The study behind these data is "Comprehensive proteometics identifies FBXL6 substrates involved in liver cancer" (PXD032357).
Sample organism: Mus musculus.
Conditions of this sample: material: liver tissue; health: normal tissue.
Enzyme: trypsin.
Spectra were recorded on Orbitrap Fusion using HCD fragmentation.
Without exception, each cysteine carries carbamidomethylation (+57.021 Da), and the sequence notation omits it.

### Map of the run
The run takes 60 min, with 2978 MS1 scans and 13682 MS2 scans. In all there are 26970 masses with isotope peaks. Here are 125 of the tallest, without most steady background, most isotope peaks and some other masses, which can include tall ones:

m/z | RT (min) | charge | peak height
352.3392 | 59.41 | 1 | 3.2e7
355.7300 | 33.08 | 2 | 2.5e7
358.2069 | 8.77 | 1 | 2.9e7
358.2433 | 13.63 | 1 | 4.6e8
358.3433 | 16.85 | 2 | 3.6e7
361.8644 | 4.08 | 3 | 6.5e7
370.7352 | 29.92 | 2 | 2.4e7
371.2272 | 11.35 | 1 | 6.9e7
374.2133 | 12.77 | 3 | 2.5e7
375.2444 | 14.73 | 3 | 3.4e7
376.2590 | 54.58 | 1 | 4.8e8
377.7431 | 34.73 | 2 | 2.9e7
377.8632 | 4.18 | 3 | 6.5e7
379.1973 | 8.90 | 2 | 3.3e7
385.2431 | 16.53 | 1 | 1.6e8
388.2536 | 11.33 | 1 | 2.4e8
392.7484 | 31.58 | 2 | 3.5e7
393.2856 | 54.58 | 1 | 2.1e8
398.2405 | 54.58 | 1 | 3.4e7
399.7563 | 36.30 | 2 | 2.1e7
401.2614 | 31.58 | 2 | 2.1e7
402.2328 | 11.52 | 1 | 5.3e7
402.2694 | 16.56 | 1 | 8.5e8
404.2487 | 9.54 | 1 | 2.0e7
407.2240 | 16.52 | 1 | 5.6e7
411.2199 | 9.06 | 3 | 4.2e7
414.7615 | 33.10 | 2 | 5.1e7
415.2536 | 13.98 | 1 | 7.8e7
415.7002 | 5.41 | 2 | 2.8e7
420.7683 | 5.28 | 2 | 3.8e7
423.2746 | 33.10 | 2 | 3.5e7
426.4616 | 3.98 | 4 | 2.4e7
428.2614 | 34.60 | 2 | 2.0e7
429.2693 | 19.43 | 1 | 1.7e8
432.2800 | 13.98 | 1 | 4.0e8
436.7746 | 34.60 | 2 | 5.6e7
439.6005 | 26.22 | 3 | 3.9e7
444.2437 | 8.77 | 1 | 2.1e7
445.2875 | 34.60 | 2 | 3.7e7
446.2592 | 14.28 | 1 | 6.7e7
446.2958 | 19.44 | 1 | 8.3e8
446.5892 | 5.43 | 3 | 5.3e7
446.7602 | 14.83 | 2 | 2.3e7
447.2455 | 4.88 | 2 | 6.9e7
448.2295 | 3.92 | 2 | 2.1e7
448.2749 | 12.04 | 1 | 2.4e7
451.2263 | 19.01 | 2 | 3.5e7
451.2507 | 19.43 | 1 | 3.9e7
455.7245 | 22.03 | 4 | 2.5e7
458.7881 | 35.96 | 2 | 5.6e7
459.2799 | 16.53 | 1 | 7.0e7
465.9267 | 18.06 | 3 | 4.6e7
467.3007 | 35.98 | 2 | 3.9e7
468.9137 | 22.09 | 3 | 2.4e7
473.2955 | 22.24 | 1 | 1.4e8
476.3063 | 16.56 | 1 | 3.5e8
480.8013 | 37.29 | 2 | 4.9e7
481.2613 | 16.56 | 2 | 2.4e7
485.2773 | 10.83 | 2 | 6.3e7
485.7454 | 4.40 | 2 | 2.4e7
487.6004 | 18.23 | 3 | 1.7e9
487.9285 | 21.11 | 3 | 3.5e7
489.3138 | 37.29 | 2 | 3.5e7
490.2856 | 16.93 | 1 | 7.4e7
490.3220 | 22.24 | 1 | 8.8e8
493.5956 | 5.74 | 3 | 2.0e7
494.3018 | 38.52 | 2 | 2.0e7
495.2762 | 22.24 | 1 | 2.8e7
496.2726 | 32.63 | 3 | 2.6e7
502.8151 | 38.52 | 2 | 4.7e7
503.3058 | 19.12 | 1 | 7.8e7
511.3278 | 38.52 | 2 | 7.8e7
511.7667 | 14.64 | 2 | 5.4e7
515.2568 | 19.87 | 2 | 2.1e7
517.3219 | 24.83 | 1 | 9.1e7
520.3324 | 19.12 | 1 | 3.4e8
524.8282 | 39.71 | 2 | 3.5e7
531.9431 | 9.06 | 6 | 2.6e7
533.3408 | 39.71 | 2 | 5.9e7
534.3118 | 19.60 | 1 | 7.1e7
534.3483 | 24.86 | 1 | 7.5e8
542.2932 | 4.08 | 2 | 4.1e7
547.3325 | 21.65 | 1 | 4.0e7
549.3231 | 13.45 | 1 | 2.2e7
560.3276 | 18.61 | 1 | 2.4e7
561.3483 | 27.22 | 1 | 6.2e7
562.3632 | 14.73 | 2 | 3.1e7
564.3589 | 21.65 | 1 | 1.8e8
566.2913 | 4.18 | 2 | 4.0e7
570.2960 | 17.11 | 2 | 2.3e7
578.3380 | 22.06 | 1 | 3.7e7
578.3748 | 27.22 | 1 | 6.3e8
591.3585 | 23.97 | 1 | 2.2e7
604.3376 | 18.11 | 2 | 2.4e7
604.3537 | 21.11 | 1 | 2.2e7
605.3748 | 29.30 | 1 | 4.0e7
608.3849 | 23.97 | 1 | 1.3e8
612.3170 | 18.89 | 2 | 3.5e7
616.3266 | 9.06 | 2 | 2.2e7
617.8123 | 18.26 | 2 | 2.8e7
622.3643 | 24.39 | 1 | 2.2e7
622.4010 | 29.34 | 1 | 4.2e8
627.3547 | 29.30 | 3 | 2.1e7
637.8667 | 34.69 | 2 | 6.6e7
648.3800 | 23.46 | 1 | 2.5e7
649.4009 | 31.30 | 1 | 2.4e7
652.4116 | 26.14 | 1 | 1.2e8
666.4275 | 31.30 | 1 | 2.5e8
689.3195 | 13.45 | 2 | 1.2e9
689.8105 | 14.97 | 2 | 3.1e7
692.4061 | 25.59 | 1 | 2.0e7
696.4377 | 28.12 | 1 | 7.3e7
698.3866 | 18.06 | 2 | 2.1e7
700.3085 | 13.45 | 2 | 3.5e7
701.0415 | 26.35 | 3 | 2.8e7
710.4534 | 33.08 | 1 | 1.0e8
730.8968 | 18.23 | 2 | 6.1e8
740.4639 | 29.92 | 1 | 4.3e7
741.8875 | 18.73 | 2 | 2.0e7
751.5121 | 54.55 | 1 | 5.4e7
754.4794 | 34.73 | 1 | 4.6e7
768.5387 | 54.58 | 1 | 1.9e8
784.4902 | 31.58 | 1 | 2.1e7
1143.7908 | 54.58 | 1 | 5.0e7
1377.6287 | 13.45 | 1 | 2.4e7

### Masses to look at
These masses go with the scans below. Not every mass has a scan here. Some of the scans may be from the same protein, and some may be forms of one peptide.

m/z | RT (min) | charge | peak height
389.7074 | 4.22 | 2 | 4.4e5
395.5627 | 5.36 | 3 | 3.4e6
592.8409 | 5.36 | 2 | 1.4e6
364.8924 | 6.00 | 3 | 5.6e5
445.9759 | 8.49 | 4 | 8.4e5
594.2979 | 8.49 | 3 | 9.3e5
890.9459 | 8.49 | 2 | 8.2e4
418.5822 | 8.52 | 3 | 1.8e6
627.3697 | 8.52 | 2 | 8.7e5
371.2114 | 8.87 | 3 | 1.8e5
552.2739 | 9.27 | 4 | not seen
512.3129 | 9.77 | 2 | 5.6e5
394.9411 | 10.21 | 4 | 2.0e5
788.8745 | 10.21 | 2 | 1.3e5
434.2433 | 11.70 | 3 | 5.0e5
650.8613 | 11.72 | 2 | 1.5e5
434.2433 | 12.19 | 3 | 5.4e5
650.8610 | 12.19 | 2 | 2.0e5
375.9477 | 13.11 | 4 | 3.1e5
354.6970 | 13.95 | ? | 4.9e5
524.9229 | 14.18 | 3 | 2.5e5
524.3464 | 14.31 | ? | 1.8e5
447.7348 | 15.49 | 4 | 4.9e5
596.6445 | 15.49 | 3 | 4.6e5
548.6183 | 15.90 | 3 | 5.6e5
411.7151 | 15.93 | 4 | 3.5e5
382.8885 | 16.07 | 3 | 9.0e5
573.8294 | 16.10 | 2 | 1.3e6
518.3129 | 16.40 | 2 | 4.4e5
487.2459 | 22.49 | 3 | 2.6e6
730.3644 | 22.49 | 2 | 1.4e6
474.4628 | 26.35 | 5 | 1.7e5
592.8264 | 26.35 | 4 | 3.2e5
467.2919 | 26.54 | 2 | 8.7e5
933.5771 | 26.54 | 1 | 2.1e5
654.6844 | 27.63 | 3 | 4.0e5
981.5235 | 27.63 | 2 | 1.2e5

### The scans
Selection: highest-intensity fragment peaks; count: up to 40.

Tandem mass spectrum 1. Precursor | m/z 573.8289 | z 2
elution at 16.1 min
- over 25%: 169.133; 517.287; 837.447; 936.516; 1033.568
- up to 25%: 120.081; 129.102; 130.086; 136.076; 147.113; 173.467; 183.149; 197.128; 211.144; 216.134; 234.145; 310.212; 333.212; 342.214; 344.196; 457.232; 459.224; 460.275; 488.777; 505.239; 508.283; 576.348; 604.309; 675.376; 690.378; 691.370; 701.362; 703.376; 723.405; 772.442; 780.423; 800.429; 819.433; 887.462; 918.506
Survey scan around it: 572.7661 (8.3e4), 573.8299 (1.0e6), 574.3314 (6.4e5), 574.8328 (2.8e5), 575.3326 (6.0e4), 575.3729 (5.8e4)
Rank 1: IPVFDK(gg)VSK
P(correct): 0.99
Labelled peaks: {"120.081": "imm. F", "129.102": "y1-H2O+", "130.086": "y1-NH3+", "147.113": "y1+", "169.133": "internal PV-CO", "183.149": "a2+", "197.128": "internal PV", "211.144": "b2+", "216.134": "y2-H2O+", "234.145": "y2+", "310.212": "b3+", "333.212": "y3+", "342.214": "internal K(gg)V", "344.196": "internal PVF", "459.224": "internal PVFD", "505.239": "internal FDK(gg)", "508.283": "y8-H2O++", "517.287": "y8++", "604.309": "internal VFDK(gg)", "690.378": "y5+", "701.362": "internal PVFDK(gg)", "800.429": "internal PVFDK(gg)V", "819.433": "y6-H2O+", "837.447": "y6+", "918.506": "y7-H2O+", "936.516": "y7+", "1033.568": "y8+"}

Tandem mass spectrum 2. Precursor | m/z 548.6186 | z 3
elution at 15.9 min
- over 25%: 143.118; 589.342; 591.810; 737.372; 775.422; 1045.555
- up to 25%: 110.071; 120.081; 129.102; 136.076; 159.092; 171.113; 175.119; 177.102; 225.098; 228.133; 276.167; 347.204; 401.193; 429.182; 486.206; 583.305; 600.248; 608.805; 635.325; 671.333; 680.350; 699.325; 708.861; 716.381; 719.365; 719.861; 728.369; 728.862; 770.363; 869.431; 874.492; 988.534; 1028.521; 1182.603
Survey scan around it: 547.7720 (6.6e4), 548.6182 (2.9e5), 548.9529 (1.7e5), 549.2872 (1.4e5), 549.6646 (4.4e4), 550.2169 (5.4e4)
Rank 1: GIGFSHGNVWK(gg)ATR
P(correct): 0.99
Labelled peaks: {"110.071": "imm. H", "120.081": "imm. F", "143.118": "a2+", "159.092": "imm. W", "171.113": "b2+", "175.119": "y1+", "225.098": "internal SH", "228.133": "b3+", "276.167": "y2+", "347.204": "y3+", "589.342": "y4+", "591.810": "y9++", "635.325": "y10++", "708.861": "y11++", "728.369": "y12-H2O++", "728.862": "y12-NH3++", "737.372": "y12++", "770.363": "b8+", "775.422": "y5+", "869.431": "b9+", "874.492": "y6+", "988.534": "y7+", "1028.521": "y8-NH3+", "1045.555": "y8+", "1182.603": "y9+"}

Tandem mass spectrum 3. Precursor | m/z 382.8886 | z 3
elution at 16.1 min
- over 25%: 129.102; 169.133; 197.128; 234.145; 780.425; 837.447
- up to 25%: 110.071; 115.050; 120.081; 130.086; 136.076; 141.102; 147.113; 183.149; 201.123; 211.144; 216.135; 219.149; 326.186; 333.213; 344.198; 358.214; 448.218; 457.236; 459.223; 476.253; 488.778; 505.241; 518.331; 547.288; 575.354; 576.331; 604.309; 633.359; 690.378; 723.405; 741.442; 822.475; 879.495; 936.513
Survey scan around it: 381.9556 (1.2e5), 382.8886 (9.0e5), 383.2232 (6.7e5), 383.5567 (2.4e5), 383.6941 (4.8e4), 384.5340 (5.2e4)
The same neutral mass as scan 1, at another charge and at about the same time. Recurring here: scan 1's b2+, y1+, y2+, y3+, y5+, y6+ and y7+.
Rank 1: IPVFDK(gg)VSK
P(correct): 0.99
Labelled peaks: {"120.081": "imm. F", "129.102": "y1-H2O+", "130.086": "y1-NH3+", "147.113": "y1+", "183.149": "a2+", "211.144": "b2+", "216.135": "y2-H2O+", "234.145": "y2+", "333.213": "y3+", "344.198": "internal PVF", "459.223": "internal PVFD", "505.241": "internal FDK(gg)", "575.354": "y4+", "604.309": "internal VFDK(gg)", "690.378": "y5+", "837.447": "y6+", "936.513": "y7+"}

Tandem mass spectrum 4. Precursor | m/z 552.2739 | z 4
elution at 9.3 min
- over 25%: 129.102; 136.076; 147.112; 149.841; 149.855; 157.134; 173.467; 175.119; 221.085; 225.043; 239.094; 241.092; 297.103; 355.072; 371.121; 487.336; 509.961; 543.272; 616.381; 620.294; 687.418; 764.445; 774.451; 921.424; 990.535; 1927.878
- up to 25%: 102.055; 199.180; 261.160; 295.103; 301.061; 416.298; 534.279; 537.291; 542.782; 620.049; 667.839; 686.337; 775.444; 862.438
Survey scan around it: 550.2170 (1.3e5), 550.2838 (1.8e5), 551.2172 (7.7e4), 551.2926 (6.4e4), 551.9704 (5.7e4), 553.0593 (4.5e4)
Rank 1: ESK(gg)HLYEGSASESAEALRK
P(correct): 0.90
Labelled peaks: {"102.055": "a1+", "129.102": "y1-H2O+", "136.076": "imm. Y", "147.112": "y1+", "416.298": "y3+", "487.336": "y4+", "616.381": "y5+", "667.839": "y13++", "687.418": "y6+", "774.451": "y7+", "990.535": "y9+"}

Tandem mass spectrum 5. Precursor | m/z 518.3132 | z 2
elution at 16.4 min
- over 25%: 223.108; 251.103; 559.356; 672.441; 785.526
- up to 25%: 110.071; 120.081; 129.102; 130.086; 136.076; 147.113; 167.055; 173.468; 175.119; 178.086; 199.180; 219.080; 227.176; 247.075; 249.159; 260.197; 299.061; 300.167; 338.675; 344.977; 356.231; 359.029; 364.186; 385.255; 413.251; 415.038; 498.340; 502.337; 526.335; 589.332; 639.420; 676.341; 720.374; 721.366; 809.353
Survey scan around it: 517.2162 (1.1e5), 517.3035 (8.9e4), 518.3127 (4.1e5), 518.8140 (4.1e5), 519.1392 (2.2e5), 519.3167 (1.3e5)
Rank 1: SYLLGK(gg)IK
P(correct): 0.99
Labelled peaks: {"129.102": "y1-H2O+", "130.086": "y1-NH3+", "136.076": "imm. Y", "147.113": "y1+", "199.180": "internal LL-CO", "223.108": "a2+", "227.176": "internal LL", "251.103": "b2+", "260.197": "y2+", "300.167": "internal GK(gg)", "356.231": "internal K(gg)I", "364.186": "b3+", "413.251": "internal LGK(gg)", "502.337": "y3+", "526.335": "internal LLGK(gg)", "559.356": "y4+", "672.441": "y5+", "785.526": "y6+"}

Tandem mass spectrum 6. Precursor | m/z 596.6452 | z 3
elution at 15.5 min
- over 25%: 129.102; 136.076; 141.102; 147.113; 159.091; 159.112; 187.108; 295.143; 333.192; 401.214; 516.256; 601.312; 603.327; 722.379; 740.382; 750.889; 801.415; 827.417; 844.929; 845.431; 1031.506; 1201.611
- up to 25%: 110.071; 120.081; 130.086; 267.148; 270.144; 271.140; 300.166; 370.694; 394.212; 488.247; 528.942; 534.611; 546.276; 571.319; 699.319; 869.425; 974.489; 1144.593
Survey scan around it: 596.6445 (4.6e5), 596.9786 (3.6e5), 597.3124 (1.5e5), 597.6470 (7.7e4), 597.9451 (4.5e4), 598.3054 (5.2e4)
Rank 1: VSTGK(gg)GIGFSHGNVWK
P(correct): 0.99
Labelled peaks: {"110.071": "imm. H", "120.081": "imm. F", "129.102": "y1-H2O+", "130.086": "y1-NH3+", "147.113": "y1+", "159.091": "imm. W", "159.112": "a2+", "187.108": "b2+", "270.144": "b3-H2O+", "271.140": "internal GNV", "300.166": "internal GK(gg)", "333.192": "y2+", "370.694": "y6++", "401.214": "internal TGK(gg)", "488.247": "internal STGK(gg)", "516.256": "y9++", "534.611": "y14+++", "601.312": "y11++", "603.327": "y5+", "722.379": "y12++", "740.382": "y6+", "750.889": "y13++", "801.415": "y14++", "827.417": "y7+", "844.929": "y15++", "845.431": "y15++ isotope", "974.489": "y8+", "1031.506": "y9+", "1144.593": "y10+", "1201.611": "y11+"}

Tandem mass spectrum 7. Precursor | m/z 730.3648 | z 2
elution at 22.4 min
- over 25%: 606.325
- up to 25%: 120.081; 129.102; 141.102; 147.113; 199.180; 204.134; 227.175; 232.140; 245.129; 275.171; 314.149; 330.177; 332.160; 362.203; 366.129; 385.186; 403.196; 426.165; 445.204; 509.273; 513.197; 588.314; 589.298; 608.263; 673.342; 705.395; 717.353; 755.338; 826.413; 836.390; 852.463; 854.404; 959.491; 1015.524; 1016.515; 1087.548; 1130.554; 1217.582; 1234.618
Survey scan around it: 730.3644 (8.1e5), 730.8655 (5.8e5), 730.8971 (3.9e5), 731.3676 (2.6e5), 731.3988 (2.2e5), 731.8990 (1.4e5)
Rank 1: K(gg)SDYFVPFSAGK
P(correct): 0.99
Labelled peaks: {"120.081": "imm. F", "129.102": "y1-H2O+", "147.113": "y1+", "204.134": "y2+", "245.129": "internal PF", "275.171": "y3+", "314.149": "internal PFS-H2O", "330.177": "b2+", "332.160": "internal PFS", "362.203": "y4+", "366.129": "internal SDY", "403.196": "internal PFSA", "426.165": "internal DYF", "445.204": "b3+", "509.273": "y5+", "513.197": "internal SDYF", "588.314": "y6-H2O+", "589.298": "y6-NH3+", "606.325": "y6+", "608.263": "b4+", "705.395": "y7+", "755.338": "b5+", "826.413": "a6+", "836.390": "b6-H2O+", "852.463": "y8+", "854.404": "b6+", "1015.524": "y9+", "1130.554": "y10+", "1217.582": "y11+"}

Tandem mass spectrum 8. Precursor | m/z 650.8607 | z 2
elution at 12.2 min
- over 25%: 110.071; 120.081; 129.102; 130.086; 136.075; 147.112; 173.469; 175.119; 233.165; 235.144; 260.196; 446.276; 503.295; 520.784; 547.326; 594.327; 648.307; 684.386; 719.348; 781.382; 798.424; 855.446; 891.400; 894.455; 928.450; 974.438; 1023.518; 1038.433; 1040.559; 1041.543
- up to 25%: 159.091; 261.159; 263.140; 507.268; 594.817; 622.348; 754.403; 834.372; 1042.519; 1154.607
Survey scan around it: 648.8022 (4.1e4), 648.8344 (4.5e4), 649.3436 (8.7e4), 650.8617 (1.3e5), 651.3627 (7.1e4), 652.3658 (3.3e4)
Rank 1: LFK(gg)NHTWIK
P(correct): 0.99
Labelled peaks: {"110.071": "imm. H", "120.081": "imm. F", "129.102": "y1-H2O+", "130.086": "y1-NH3+", "147.112": "y1+", "159.091": "imm. W", "233.165": "a2+", "260.196": "y2+", "261.159": "b2+", "446.276": "y3+", "503.295": "b3+", "520.784": "y7++", "547.326": "y4+", "594.327": "y8++", "684.386": "y5+", "754.403": "b5+", "798.424": "y6+", "855.446": "b6+", "1023.518": "b7-H2O+", "1040.559": "y7+", "1154.607": "b8+"}

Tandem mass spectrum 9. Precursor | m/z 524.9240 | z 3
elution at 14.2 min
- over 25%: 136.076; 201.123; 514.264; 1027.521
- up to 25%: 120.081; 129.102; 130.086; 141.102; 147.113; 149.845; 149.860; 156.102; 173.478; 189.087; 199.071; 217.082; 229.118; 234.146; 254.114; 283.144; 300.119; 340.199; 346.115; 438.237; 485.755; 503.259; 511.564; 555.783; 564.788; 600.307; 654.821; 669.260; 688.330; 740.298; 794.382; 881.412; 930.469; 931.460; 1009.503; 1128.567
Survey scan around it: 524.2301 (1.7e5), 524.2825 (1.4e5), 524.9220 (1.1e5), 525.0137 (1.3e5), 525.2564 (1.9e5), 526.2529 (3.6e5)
Rank 1: DIDTTPK(gg)YSGFSK
P(correct): 0.99
Labelled peaks: {"120.081": "imm. F", "129.102": "y1-H2O+", "130.086": "y1-NH3+", "136.076": "imm. Y", "147.113": "y1+", "189.087": "internal DT-CO", "199.071": "internal DT-H2O", "201.123": "a2+", "217.082": "internal DT", "229.118": "b2+", "234.146": "y2+", "340.199": "internal PK(gg)", "438.237": "y4+", "503.259": "internal PK(gg)Y", "514.264": "y8++", "555.783": "y9-H2O++", "564.788": "y9++", "688.330": "y6+", "794.382": "internal PK(gg)YSGF", "930.469": "y7+", "1009.503": "y8-H2O+", "1027.521": "y8+", "1128.567": "y9+"}

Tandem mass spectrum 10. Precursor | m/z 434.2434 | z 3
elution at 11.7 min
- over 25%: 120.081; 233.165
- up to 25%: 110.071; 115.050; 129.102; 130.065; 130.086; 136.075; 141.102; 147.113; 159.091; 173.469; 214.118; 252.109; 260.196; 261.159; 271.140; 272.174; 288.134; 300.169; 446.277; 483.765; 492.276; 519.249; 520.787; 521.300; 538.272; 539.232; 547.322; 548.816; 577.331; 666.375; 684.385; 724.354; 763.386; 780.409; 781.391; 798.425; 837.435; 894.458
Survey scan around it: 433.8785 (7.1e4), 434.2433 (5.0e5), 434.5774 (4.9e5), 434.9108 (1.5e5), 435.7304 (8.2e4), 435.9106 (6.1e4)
Rank 1: FLK(gg)NHTWIK
P(correct): 0.99
Labelled peaks: {"110.071": "imm. H", "120.081": "imm. F", "129.102": "y1-H2O+", "130.086": "y1-NH3+", "147.113": "y1+", "159.091": "imm. W", "233.165": "a2+", "252.109": "internal NH", "260.196": "y2+", "261.159": "b2+", "288.134": "internal TW", "300.169": "b4-H2O++", "446.277": "y3+", "520.787": "y7++", "539.232": "internal NHTW", "547.322": "y4+", "577.331": "y8++", "666.375": "y5-H2O+", "684.385": "y5+", "780.409": "y6-H2O+", "781.391": "y6-NH3+", "798.425": "y6+", "837.435": "b6-H2O+"}

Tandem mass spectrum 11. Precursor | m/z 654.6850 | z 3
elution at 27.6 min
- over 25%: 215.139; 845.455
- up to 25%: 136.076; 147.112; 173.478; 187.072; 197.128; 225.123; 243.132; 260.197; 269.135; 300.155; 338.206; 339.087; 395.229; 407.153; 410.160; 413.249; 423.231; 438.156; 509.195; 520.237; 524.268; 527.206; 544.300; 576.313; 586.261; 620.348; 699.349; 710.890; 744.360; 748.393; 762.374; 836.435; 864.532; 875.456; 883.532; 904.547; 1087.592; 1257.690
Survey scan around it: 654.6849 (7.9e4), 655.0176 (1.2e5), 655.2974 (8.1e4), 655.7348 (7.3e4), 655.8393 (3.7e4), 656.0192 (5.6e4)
Rank 1: ELLGEYGLK(gg)PQCTVIK
P(correct): 0.99
Labelled peaks: {"136.076": "imm. Y", "147.112": "y1+", "187.072": "internal GE", "215.139": "a2+", "225.123": "b2-H2O+", "243.132": "b2+", "260.197": "y2+", "300.155": "internal LGE", "338.206": "b3-H2O+", "395.229": "b4-H2O+", "413.249": "internal GLK(gg)", "423.231": "y7++", "524.268": "b5-H2O+", "544.300": "y8++", "576.313": "internal YGLK(gg)", "586.261": "internal PQCTV", "620.348": "y5+", "699.349": "internal PQCTVI", "710.890": "y11++", "744.360": "b7-H2O+", "748.393": "y6+", "762.374": "b7+", "845.455": "y7+", "875.456": "b8+", "1087.592": "y8+", "1257.690": "y10+"}

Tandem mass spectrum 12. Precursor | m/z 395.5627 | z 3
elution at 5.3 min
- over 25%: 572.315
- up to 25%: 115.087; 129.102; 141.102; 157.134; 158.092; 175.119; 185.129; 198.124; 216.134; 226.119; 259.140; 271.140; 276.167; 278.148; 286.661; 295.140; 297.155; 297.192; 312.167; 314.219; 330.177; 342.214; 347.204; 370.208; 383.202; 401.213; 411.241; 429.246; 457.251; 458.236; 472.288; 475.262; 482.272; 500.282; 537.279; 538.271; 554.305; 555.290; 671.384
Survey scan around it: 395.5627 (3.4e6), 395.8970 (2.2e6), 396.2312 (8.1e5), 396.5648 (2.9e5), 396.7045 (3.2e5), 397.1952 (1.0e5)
Rank 1: IASK(gg)VPQATR
P(correct): 0.99
Labelled peaks: {"157.134": "a2+", "158.092": "y1-NH3+", "175.119": "y1+", "185.129": "b2+", "198.124": "internal PQ-CO", "226.119": "internal PQ", "259.140": "y2-NH3+", "276.167": "y2+", "278.148": "y5-NH3++", "286.661": "y5++", "297.155": "internal PQA", "314.219": "internal K(gg)V-CO", "330.177": "y3-NH3+", "342.214": "internal K(gg)V", "347.204": "y3+", "383.202": "internal ASK(gg)-H2O", "401.213": "internal ASK(gg)", "429.246": "internal SK(gg)V", "457.251": "y4-H2O+", "458.236": "y4-NH3+", "475.262": "y4+", "500.282": "internal ASK(gg)V", "554.305": "y5-H2O+", "555.290": "y5-NH3+", "572.315": "y5+", "671.384": "y6+"}

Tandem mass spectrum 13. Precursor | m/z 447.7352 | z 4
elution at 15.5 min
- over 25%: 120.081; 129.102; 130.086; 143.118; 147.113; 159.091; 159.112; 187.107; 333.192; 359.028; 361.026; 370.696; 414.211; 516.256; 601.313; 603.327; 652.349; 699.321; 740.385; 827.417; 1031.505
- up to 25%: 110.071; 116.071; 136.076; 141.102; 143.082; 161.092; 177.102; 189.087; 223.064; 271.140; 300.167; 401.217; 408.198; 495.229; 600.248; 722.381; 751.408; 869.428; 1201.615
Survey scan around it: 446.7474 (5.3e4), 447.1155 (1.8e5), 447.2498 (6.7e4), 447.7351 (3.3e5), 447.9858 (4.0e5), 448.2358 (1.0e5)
Same neutral mass as scan 6, at another charge and at about the same time. The peaks in common include scan 6's y6+, y6++, y7+, y9+, y9++, y11+, y11++ and y12++.
Rank 1: VSTGK(gg)GIGFSHGNVWK
P(correct): 0.99
Labelled peaks: {"110.071": "imm. H", "120.081": "imm. F", "129.102": "y1-H2O+", "130.086": "y1-NH3+", "147.113": "y1+", "159.091": "imm. W", "159.112": "a2+", "161.092": "internal ST-CO", "187.107": "b2+", "189.087": "internal ST", "271.140": "internal GNV", "300.167": "internal GK(gg)", "333.192": "y2+", "370.696": "y6++", "401.217": "internal TGK(gg)", "408.198": "internal HGNV", "414.211": "y7++", "516.256": "y9++", "601.313": "y11++", "603.327": "y5+", "722.381": "y12++", "740.385": "y6+", "827.417": "y7+", "1031.505": "y9+", "1201.615": "y11+"}

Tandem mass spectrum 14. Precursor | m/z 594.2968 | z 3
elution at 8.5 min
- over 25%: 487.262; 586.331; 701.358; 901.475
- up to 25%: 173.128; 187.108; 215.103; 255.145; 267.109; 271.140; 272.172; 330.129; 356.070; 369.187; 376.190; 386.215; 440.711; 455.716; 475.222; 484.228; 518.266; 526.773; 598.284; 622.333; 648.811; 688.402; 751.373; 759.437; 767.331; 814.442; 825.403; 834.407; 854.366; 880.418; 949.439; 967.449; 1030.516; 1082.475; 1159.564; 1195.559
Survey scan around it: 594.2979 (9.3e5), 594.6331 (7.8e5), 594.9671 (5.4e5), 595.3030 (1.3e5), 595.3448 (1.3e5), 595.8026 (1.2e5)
Rank 1: IK(gg)EHEESLDVTNPR
P(correct): 0.99
Labelled peaks: {"187.108": "internal DV-CO", "215.103": "internal DV", "255.145": "y2-NH3+", "267.109": "internal EH", "272.172": "y2+", "369.187": "y3-NH3+", "376.190": "b5++", "386.215": "y3+", "440.711": "b6++", "475.222": "b7-H2O++", "484.228": "b7++", "487.262": "y4+", "586.331": "y5+", "598.284": "b9++", "622.333": "b4+", "648.811": "y11++", "701.358": "y6+", "751.373": "b5+", "814.442": "y7+", "825.403": "y13-H2O++", "834.407": "y13++", "880.418": "b6+", "901.475": "y8+", "949.439": "b7-H2O+", "967.449": "b7+", "1030.516": "y9+", "1159.564": "y10+", "1195.559": "b9+"}

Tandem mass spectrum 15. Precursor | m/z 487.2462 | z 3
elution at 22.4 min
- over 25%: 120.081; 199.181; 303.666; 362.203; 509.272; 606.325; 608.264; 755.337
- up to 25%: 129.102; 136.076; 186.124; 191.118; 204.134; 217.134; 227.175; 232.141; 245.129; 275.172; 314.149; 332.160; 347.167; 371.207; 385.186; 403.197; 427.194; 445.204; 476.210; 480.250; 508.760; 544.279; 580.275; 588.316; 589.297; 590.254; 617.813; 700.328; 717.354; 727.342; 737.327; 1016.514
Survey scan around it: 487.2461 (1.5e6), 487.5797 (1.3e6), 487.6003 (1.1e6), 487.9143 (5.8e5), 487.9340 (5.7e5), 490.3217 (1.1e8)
The same neutral mass as scan 7, in a different charge state and at about the same time. Shared peaks include scan 7's b3+, b4+, b5+, y2+, y3+, y4+, y5+ and y6+.
Rank 1: K(gg)SDYFVPFSAGK
P(correct): 0.99
Labelled peaks: {"120.081": "imm. F", "129.102": "y1-H2O+", "136.076": "imm. Y", "186.124": "y2-H2O+", "204.134": "y2+", "217.134": "internal PF-CO", "245.129": "internal PF", "275.172": "y3+", "303.666": "y6++", "314.149": "internal PFS-H2O", "332.160": "internal PFS", "362.203": "y4+", "403.197": "internal PFSA", "427.194": "b3-H2O+", "445.204": "b3+", "509.272": "y5+", "580.275": "a4+", "588.316": "y6-H2O+", "589.297": "y6-NH3+", "590.254": "b4-H2O+", "606.325": "y6+", "608.264": "b4+", "727.342": "a5+", "737.327": "b5-H2O+", "755.337": "b5+"}

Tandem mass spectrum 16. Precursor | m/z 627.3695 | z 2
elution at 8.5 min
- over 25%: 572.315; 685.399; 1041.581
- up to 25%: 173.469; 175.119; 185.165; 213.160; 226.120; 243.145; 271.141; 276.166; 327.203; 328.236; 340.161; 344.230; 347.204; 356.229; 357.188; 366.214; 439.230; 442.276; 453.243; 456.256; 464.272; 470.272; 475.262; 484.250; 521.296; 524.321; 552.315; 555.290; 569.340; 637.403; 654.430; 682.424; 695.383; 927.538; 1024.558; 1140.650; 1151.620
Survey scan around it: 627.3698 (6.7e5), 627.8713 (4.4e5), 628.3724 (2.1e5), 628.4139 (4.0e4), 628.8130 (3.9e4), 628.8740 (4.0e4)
Rank 1: IVNK(gg)IPQATR
P(correct): 0.99
Labelled peaks: {"175.119": "y1+", "185.165": "a2+", "213.160": "b2+", "226.120": "internal PQ", "276.166": "y2+", "327.203": "b3+", "328.236": "internal K(gg)I-CO", "347.204": "y3+", "356.229": "internal K(gg)I", "357.188": "internal NK(gg)", "456.256": "internal VNK(gg)", "464.272": "y7++", "470.272": "internal NK(gg)I", "475.262": "y4+", "521.296": "y8++", "552.315": "b4-NH3+", "555.290": "y5-NH3+", "569.340": "b4+", "572.315": "y5+", "654.430": "a5+", "682.424": "b5+", "685.399": "y6+", "927.538": "y7+", "1024.558": "y8-NH3+", "1041.581": "y8+", "1140.650": "y9+"}

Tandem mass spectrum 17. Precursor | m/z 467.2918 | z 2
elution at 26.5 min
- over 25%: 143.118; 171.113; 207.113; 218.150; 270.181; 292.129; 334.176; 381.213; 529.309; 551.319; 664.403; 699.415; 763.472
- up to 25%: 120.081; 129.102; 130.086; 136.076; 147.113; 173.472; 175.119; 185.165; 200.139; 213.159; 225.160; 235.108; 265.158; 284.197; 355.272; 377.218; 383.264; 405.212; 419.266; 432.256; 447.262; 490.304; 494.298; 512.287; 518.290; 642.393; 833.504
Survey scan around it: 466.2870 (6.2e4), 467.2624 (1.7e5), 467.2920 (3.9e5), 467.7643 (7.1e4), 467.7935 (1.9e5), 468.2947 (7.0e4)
Rank 1: GLVLGIYAK
P(correct): 0.99
Labelled peaks: {"129.102": "y1-H2O+", "130.086": "y1-NH3+", "136.076": "imm. Y", "143.118": "a2+", "147.113": "y1+", "171.113": "b2+", "185.165": "internal LV-CO", "200.139": "y2-H2O+", "207.113": "internal YA-CO", "213.159": "internal LV", "218.150": "y2+", "235.108": "internal YA", "270.181": "b3+", "284.197": "internal LGI", "334.176": "internal GIY", "355.272": "a4+", "381.213": "y3+", "383.264": "b4+", "405.212": "internal GIYA", "447.262": "internal LGIY", "494.298": "y4+", "551.319": "y5+", "664.403": "y6+", "763.472": "y7+"}

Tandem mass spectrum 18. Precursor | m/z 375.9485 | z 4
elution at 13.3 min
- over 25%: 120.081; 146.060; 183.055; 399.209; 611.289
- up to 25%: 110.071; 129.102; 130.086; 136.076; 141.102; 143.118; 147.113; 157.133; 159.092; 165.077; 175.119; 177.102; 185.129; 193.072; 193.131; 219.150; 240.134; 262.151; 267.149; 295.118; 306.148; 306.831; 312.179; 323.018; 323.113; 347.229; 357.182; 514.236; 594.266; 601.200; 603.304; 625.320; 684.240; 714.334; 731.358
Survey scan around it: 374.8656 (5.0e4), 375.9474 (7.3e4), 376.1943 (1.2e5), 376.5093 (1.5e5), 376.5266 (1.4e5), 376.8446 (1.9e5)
Rank 1: GK(gg)GIGFSHGNVWK
P(correct): 0.60
Lower-ranked matches: another sequence or form, 0.40
Labelled peaks: {"110.071": "imm. H", "120.081": "imm. F", "129.102": "y1-H2O+", "130.086": "y1-NH3+", "147.113": "y1+", "159.092": "imm. W", "357.182": "b3+"}

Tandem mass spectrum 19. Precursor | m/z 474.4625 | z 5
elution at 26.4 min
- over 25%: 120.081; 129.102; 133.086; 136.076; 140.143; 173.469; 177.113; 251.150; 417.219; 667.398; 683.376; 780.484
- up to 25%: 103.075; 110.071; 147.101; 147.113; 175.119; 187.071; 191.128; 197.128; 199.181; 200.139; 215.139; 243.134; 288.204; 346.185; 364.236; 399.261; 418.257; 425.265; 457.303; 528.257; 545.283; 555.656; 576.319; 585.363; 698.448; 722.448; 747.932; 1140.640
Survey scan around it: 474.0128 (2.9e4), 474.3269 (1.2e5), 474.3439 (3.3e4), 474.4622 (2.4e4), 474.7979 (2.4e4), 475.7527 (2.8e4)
Rank 1: ELLGEYGLKPQCTVIK(gg)HLR
P(correct): 0.90
Labelled peaks: {"110.071": "imm. H", "136.076": "imm. Y", "175.119": "y1+", "215.139": "a2+", "243.134": "b2+", "288.204": "y2+", "425.265": "y3+", "667.398": "y4+", "683.376": "y10++", "780.484": "y5+", "1140.640": "y8+"}

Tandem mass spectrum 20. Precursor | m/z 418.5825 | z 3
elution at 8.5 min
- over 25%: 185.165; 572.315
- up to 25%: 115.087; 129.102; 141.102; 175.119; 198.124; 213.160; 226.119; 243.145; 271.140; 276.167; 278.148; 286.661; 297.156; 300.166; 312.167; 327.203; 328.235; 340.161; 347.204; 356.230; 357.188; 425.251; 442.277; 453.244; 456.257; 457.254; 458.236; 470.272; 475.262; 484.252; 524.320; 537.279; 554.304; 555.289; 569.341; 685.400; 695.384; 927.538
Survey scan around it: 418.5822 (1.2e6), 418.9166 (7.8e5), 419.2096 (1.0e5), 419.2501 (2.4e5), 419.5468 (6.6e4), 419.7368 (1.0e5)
The same neutral mass as scan 16, in a different charge state and at about the same time. Shared peaks include scan 16's b4+, y1+, y2+, y3+, y4+, y5+, y6+ and y7+.
Rank 1: IVNK(gg)IPQATR
P(correct): 0.99
Labelled peaks: {"175.119": "y1+", "185.165": "a2+", "198.124": "internal PQ-CO", "213.160": "b2+", "226.119": "internal PQ", "276.167": "y2+", "278.148": "y5-NH3++", "286.661": "y5++", "297.156": "internal PQA", "327.203": "b3+", "328.235": "internal K(gg)I-CO", "347.204": "y3+", "356.230": "internal K(gg)I", "357.188": "internal NK(gg)", "456.257": "internal VNK(gg)", "457.254": "y4-H2O+", "458.236": "y4-NH3+", "470.272": "internal NK(gg)I", "475.262": "y4+", "554.304": "y5-H2O+", "555.289": "y5-NH3+", "569.341": "b4+", "572.315": "y5+", "685.400": "y6+", "927.538": "y7+"}

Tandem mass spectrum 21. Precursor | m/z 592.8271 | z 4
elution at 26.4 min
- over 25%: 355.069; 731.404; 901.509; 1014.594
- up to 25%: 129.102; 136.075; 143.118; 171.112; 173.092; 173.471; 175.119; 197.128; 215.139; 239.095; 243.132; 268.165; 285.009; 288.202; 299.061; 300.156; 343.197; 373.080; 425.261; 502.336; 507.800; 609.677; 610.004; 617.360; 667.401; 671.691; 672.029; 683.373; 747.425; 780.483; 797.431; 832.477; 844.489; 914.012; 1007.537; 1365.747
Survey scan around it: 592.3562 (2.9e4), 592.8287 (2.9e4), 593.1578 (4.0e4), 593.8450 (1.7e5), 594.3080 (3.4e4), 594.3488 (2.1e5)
Same neutral mass as scan 19, in a different charge state and at about the same time. The peaks in common include scan 19's b2+, y1+, y2+, y3+, y4+, y5+ and y10++.
Rank 1: ELLGEYGLKPQCTVIK(gg)HLR
P(correct): 0.99
Labelled peaks: {"136.075": "imm. Y", "175.119": "y1+", "215.139": "a2+", "243.132": "b2+", "288.202": "y2+", "300.156": "internal LGE", "425.261": "y3+", "609.677": "y14+++", "667.401": "y4+", "671.691": "y16+++", "672.029": "y16+++ isotope", "683.373": "y10++", "747.425": "y11++", "780.483": "y5+", "832.477": "y13++", "914.012": "y14++", "1365.747": "y10+"}

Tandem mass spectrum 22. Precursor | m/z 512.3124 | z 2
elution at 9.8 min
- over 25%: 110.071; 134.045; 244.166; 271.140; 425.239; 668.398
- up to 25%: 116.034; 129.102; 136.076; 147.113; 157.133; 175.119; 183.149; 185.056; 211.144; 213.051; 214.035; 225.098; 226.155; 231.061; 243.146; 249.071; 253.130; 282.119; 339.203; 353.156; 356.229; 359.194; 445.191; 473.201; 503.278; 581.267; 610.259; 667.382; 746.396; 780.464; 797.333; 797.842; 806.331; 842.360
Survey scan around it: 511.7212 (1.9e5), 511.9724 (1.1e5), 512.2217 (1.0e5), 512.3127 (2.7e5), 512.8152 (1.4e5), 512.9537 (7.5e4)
Rank 1: LK(gg)PLVDPK
P(correct): 0.99
Labelled peaks: {"129.102": "y1-H2O+", "147.113": "y1+", "226.155": "y2-H2O+", "244.166": "y2+", "339.203": "b2-NH3+", "356.229": "b2+", "359.194": "y3+", "425.239": "internal PLVD", "668.398": "y6+", "780.464": "b6+"}

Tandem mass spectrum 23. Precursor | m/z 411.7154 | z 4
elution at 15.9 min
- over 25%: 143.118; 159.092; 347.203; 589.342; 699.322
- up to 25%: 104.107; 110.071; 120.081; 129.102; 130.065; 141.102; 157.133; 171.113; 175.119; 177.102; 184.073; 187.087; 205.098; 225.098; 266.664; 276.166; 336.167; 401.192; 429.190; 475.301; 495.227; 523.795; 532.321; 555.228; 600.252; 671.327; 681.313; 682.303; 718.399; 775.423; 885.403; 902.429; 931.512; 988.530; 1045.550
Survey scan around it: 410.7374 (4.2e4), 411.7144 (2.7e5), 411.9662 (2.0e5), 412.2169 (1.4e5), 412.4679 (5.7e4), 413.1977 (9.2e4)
The same neutral mass as scan 2, at another charge and at about the same time. The peaks in common include that scan's b2+, y1+, y2+, y3+, y4+, y5+, y7+ and y8+.
Rank 1: GIGFSHGNVWK(gg)ATR
P(correct): 0.99
Labelled peaks: {"110.071": "imm. H", "120.081": "imm. F", "143.118": "a2+", "159.092": "imm. W", "171.113": "b2+", "175.119": "y1+", "177.102": "internal GF-CO", "205.098": "internal GF", "225.098": "internal SH", "276.166": "y2+", "347.203": "y3+", "429.190": "internal GFSH", "589.342": "y4+", "775.423": "y5+", "988.530": "y7+", "1045.550": "y8+"}

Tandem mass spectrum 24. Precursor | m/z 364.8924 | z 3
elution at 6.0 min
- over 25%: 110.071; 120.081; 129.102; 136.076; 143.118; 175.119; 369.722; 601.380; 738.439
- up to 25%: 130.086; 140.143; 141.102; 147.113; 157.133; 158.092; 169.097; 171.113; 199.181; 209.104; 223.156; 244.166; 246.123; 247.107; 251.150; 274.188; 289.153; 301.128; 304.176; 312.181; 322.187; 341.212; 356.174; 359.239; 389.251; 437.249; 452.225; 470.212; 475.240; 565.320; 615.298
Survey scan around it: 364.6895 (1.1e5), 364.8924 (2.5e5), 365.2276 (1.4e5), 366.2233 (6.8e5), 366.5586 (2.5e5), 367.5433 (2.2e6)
Rank 1: AVALHK(gg)ALR
P(correct): 0.99
Labelled peaks: {"110.071": "imm. H", "143.118": "a2+", "158.092": "y1-NH3+", "171.113": "b2+", "175.119": "y1+", "223.156": "internal LH-CO", "251.150": "internal LH", "322.187": "internal ALH", "341.212": "y8+++", "359.239": "y3+", "369.722": "y5++", "601.380": "y4+", "738.439": "y5+"}

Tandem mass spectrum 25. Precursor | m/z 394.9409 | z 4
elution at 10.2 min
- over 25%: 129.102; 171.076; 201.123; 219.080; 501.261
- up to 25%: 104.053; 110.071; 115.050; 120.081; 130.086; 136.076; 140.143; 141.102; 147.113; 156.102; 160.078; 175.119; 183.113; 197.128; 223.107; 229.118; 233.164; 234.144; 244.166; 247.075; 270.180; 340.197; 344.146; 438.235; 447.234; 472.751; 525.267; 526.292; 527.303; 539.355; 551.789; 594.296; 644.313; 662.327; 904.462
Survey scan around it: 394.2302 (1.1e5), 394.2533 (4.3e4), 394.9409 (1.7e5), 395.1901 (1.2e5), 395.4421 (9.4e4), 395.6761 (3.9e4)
Rank 1: DIDMTPK(gg)HSGFSK
P(correct): 0.99
Labelled peaks: {"104.053": "imm. M", "110.071": "imm. H", "120.081": "imm. F", "129.102": "y1-H2O+", "130.086": "y1-NH3+", "147.113": "y1+", "201.123": "a2+", "219.080": "internal DM-CO", "229.118": "b2+", "234.144": "y2+", "247.075": "internal DM", "340.197": "internal PK(gg)", "344.146": "b3+", "438.235": "y4+", "501.261": "y8++", "525.267": "y5+", "551.789": "y9++", "644.313": "y6-H2O+", "662.327": "y6+", "904.462": "y7+"}

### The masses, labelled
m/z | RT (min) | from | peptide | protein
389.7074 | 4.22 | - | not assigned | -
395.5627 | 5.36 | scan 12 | IASK(gg)VPQATR | a variant or close relative of Apol9b
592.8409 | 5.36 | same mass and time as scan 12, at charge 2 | IASK(gg)VPQATR | a variant or close relative of Apol9b
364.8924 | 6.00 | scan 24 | AVALHK(gg)ALR | Apol9b
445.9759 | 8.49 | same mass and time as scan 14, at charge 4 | IK(gg)EHEESLDVTNPR | Cyp2c40
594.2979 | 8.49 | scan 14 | IK(gg)EHEESLDVTNPR | Cyp2c40
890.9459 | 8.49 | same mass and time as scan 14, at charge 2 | IK(gg)EHEESLDVTNPR | Cyp2c40
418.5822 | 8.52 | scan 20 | IVNK(gg)IPQATR | Apol9b
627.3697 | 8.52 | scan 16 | IVNK(gg)IPQATR | Apol9b
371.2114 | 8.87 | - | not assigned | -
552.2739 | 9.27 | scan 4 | ESK(gg)HLYEGSASESAEALRK | Apol9b
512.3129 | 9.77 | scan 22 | LK(gg)PLVDPK | Cyp2c40
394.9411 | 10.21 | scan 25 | DIDMTPK(gg)HSGFSK | Cyp2c40
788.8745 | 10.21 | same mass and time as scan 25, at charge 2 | DIDMTPK(gg)HSGFSK | Cyp2c40
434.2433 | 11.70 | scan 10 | FLK(gg)NHTWIK | a variant or close relative of Cyp2c40
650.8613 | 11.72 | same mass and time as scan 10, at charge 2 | FLK(gg)NHTWIK | a variant or close relative of Cyp2c40
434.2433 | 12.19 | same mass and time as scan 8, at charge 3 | LFK(gg)NHTWIK | Cyp2c40
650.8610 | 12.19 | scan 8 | LFK(gg)NHTWIK | Cyp2c40
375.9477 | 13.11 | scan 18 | GK(gg)GIGFSHGNVWK (uncertain) | Cyp2c40, if the peptide is right
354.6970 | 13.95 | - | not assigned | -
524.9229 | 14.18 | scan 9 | DIDTTPK(gg)YSGFSK | a variant or close relative of Cyp2c40
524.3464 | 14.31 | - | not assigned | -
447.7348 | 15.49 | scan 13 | VSTGK(gg)GIGFSHGNVWK | Cyp2c40
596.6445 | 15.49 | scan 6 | VSTGK(gg)GIGFSHGNVWK | Cyp2c40
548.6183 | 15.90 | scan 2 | GIGFSHGNVWK(gg)ATR | Cyp2c40
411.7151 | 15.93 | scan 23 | GIGFSHGNVWK(gg)ATR | Cyp2c40
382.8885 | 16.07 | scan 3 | IPVFDK(gg)VSK | a variant or close relative of Cyp2c40
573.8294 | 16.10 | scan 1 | IPVFDK(gg)VSK | a variant or close relative of Cyp2c40
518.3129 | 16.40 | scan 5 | SYLLGK(gg)IK | Cyp2c40
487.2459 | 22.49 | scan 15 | K(gg)SDYFVPFSAGK | Cyp2c40
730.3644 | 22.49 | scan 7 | K(gg)SDYFVPFSAGK | Cyp2c40
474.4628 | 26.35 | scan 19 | ELLGEYGLKPQCTVIK(gg)HLR | Isg15
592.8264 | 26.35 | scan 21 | ELLGEYGLKPQCTVIK(gg)HLR | Isg15
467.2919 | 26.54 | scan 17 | GLVLGIYAK | Lap3
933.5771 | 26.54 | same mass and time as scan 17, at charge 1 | GLVLGIYAK | Lap3
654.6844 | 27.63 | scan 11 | ELLGEYGLK(gg)PQCTVIK | Isg15
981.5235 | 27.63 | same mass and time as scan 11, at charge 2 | ELLGEYGLK(gg)PQCTVIK | Isg15

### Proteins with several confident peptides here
- Scans 1, 2, 3, 5, 6, 7, 8, 9, 10, 13, 14, 15, 22, 23 and 25: 11 peptides of Cytochrome P450 2C40 (Cyp2c40, P56657) or of its close relatives. Scan 18 may belong here too.
- Scans 4, 12, 16, 20 and 24: 4 peptides of Apolipoprotein L 9b (Apol9b, Q8C7I4) or of its close relatives.
- Scans 11, 19 and 21: 2 peptides of Ubiquitin-like protein ISG15 (Isg15, Q64339). These scans cover residues 133-151 of its 161 residues.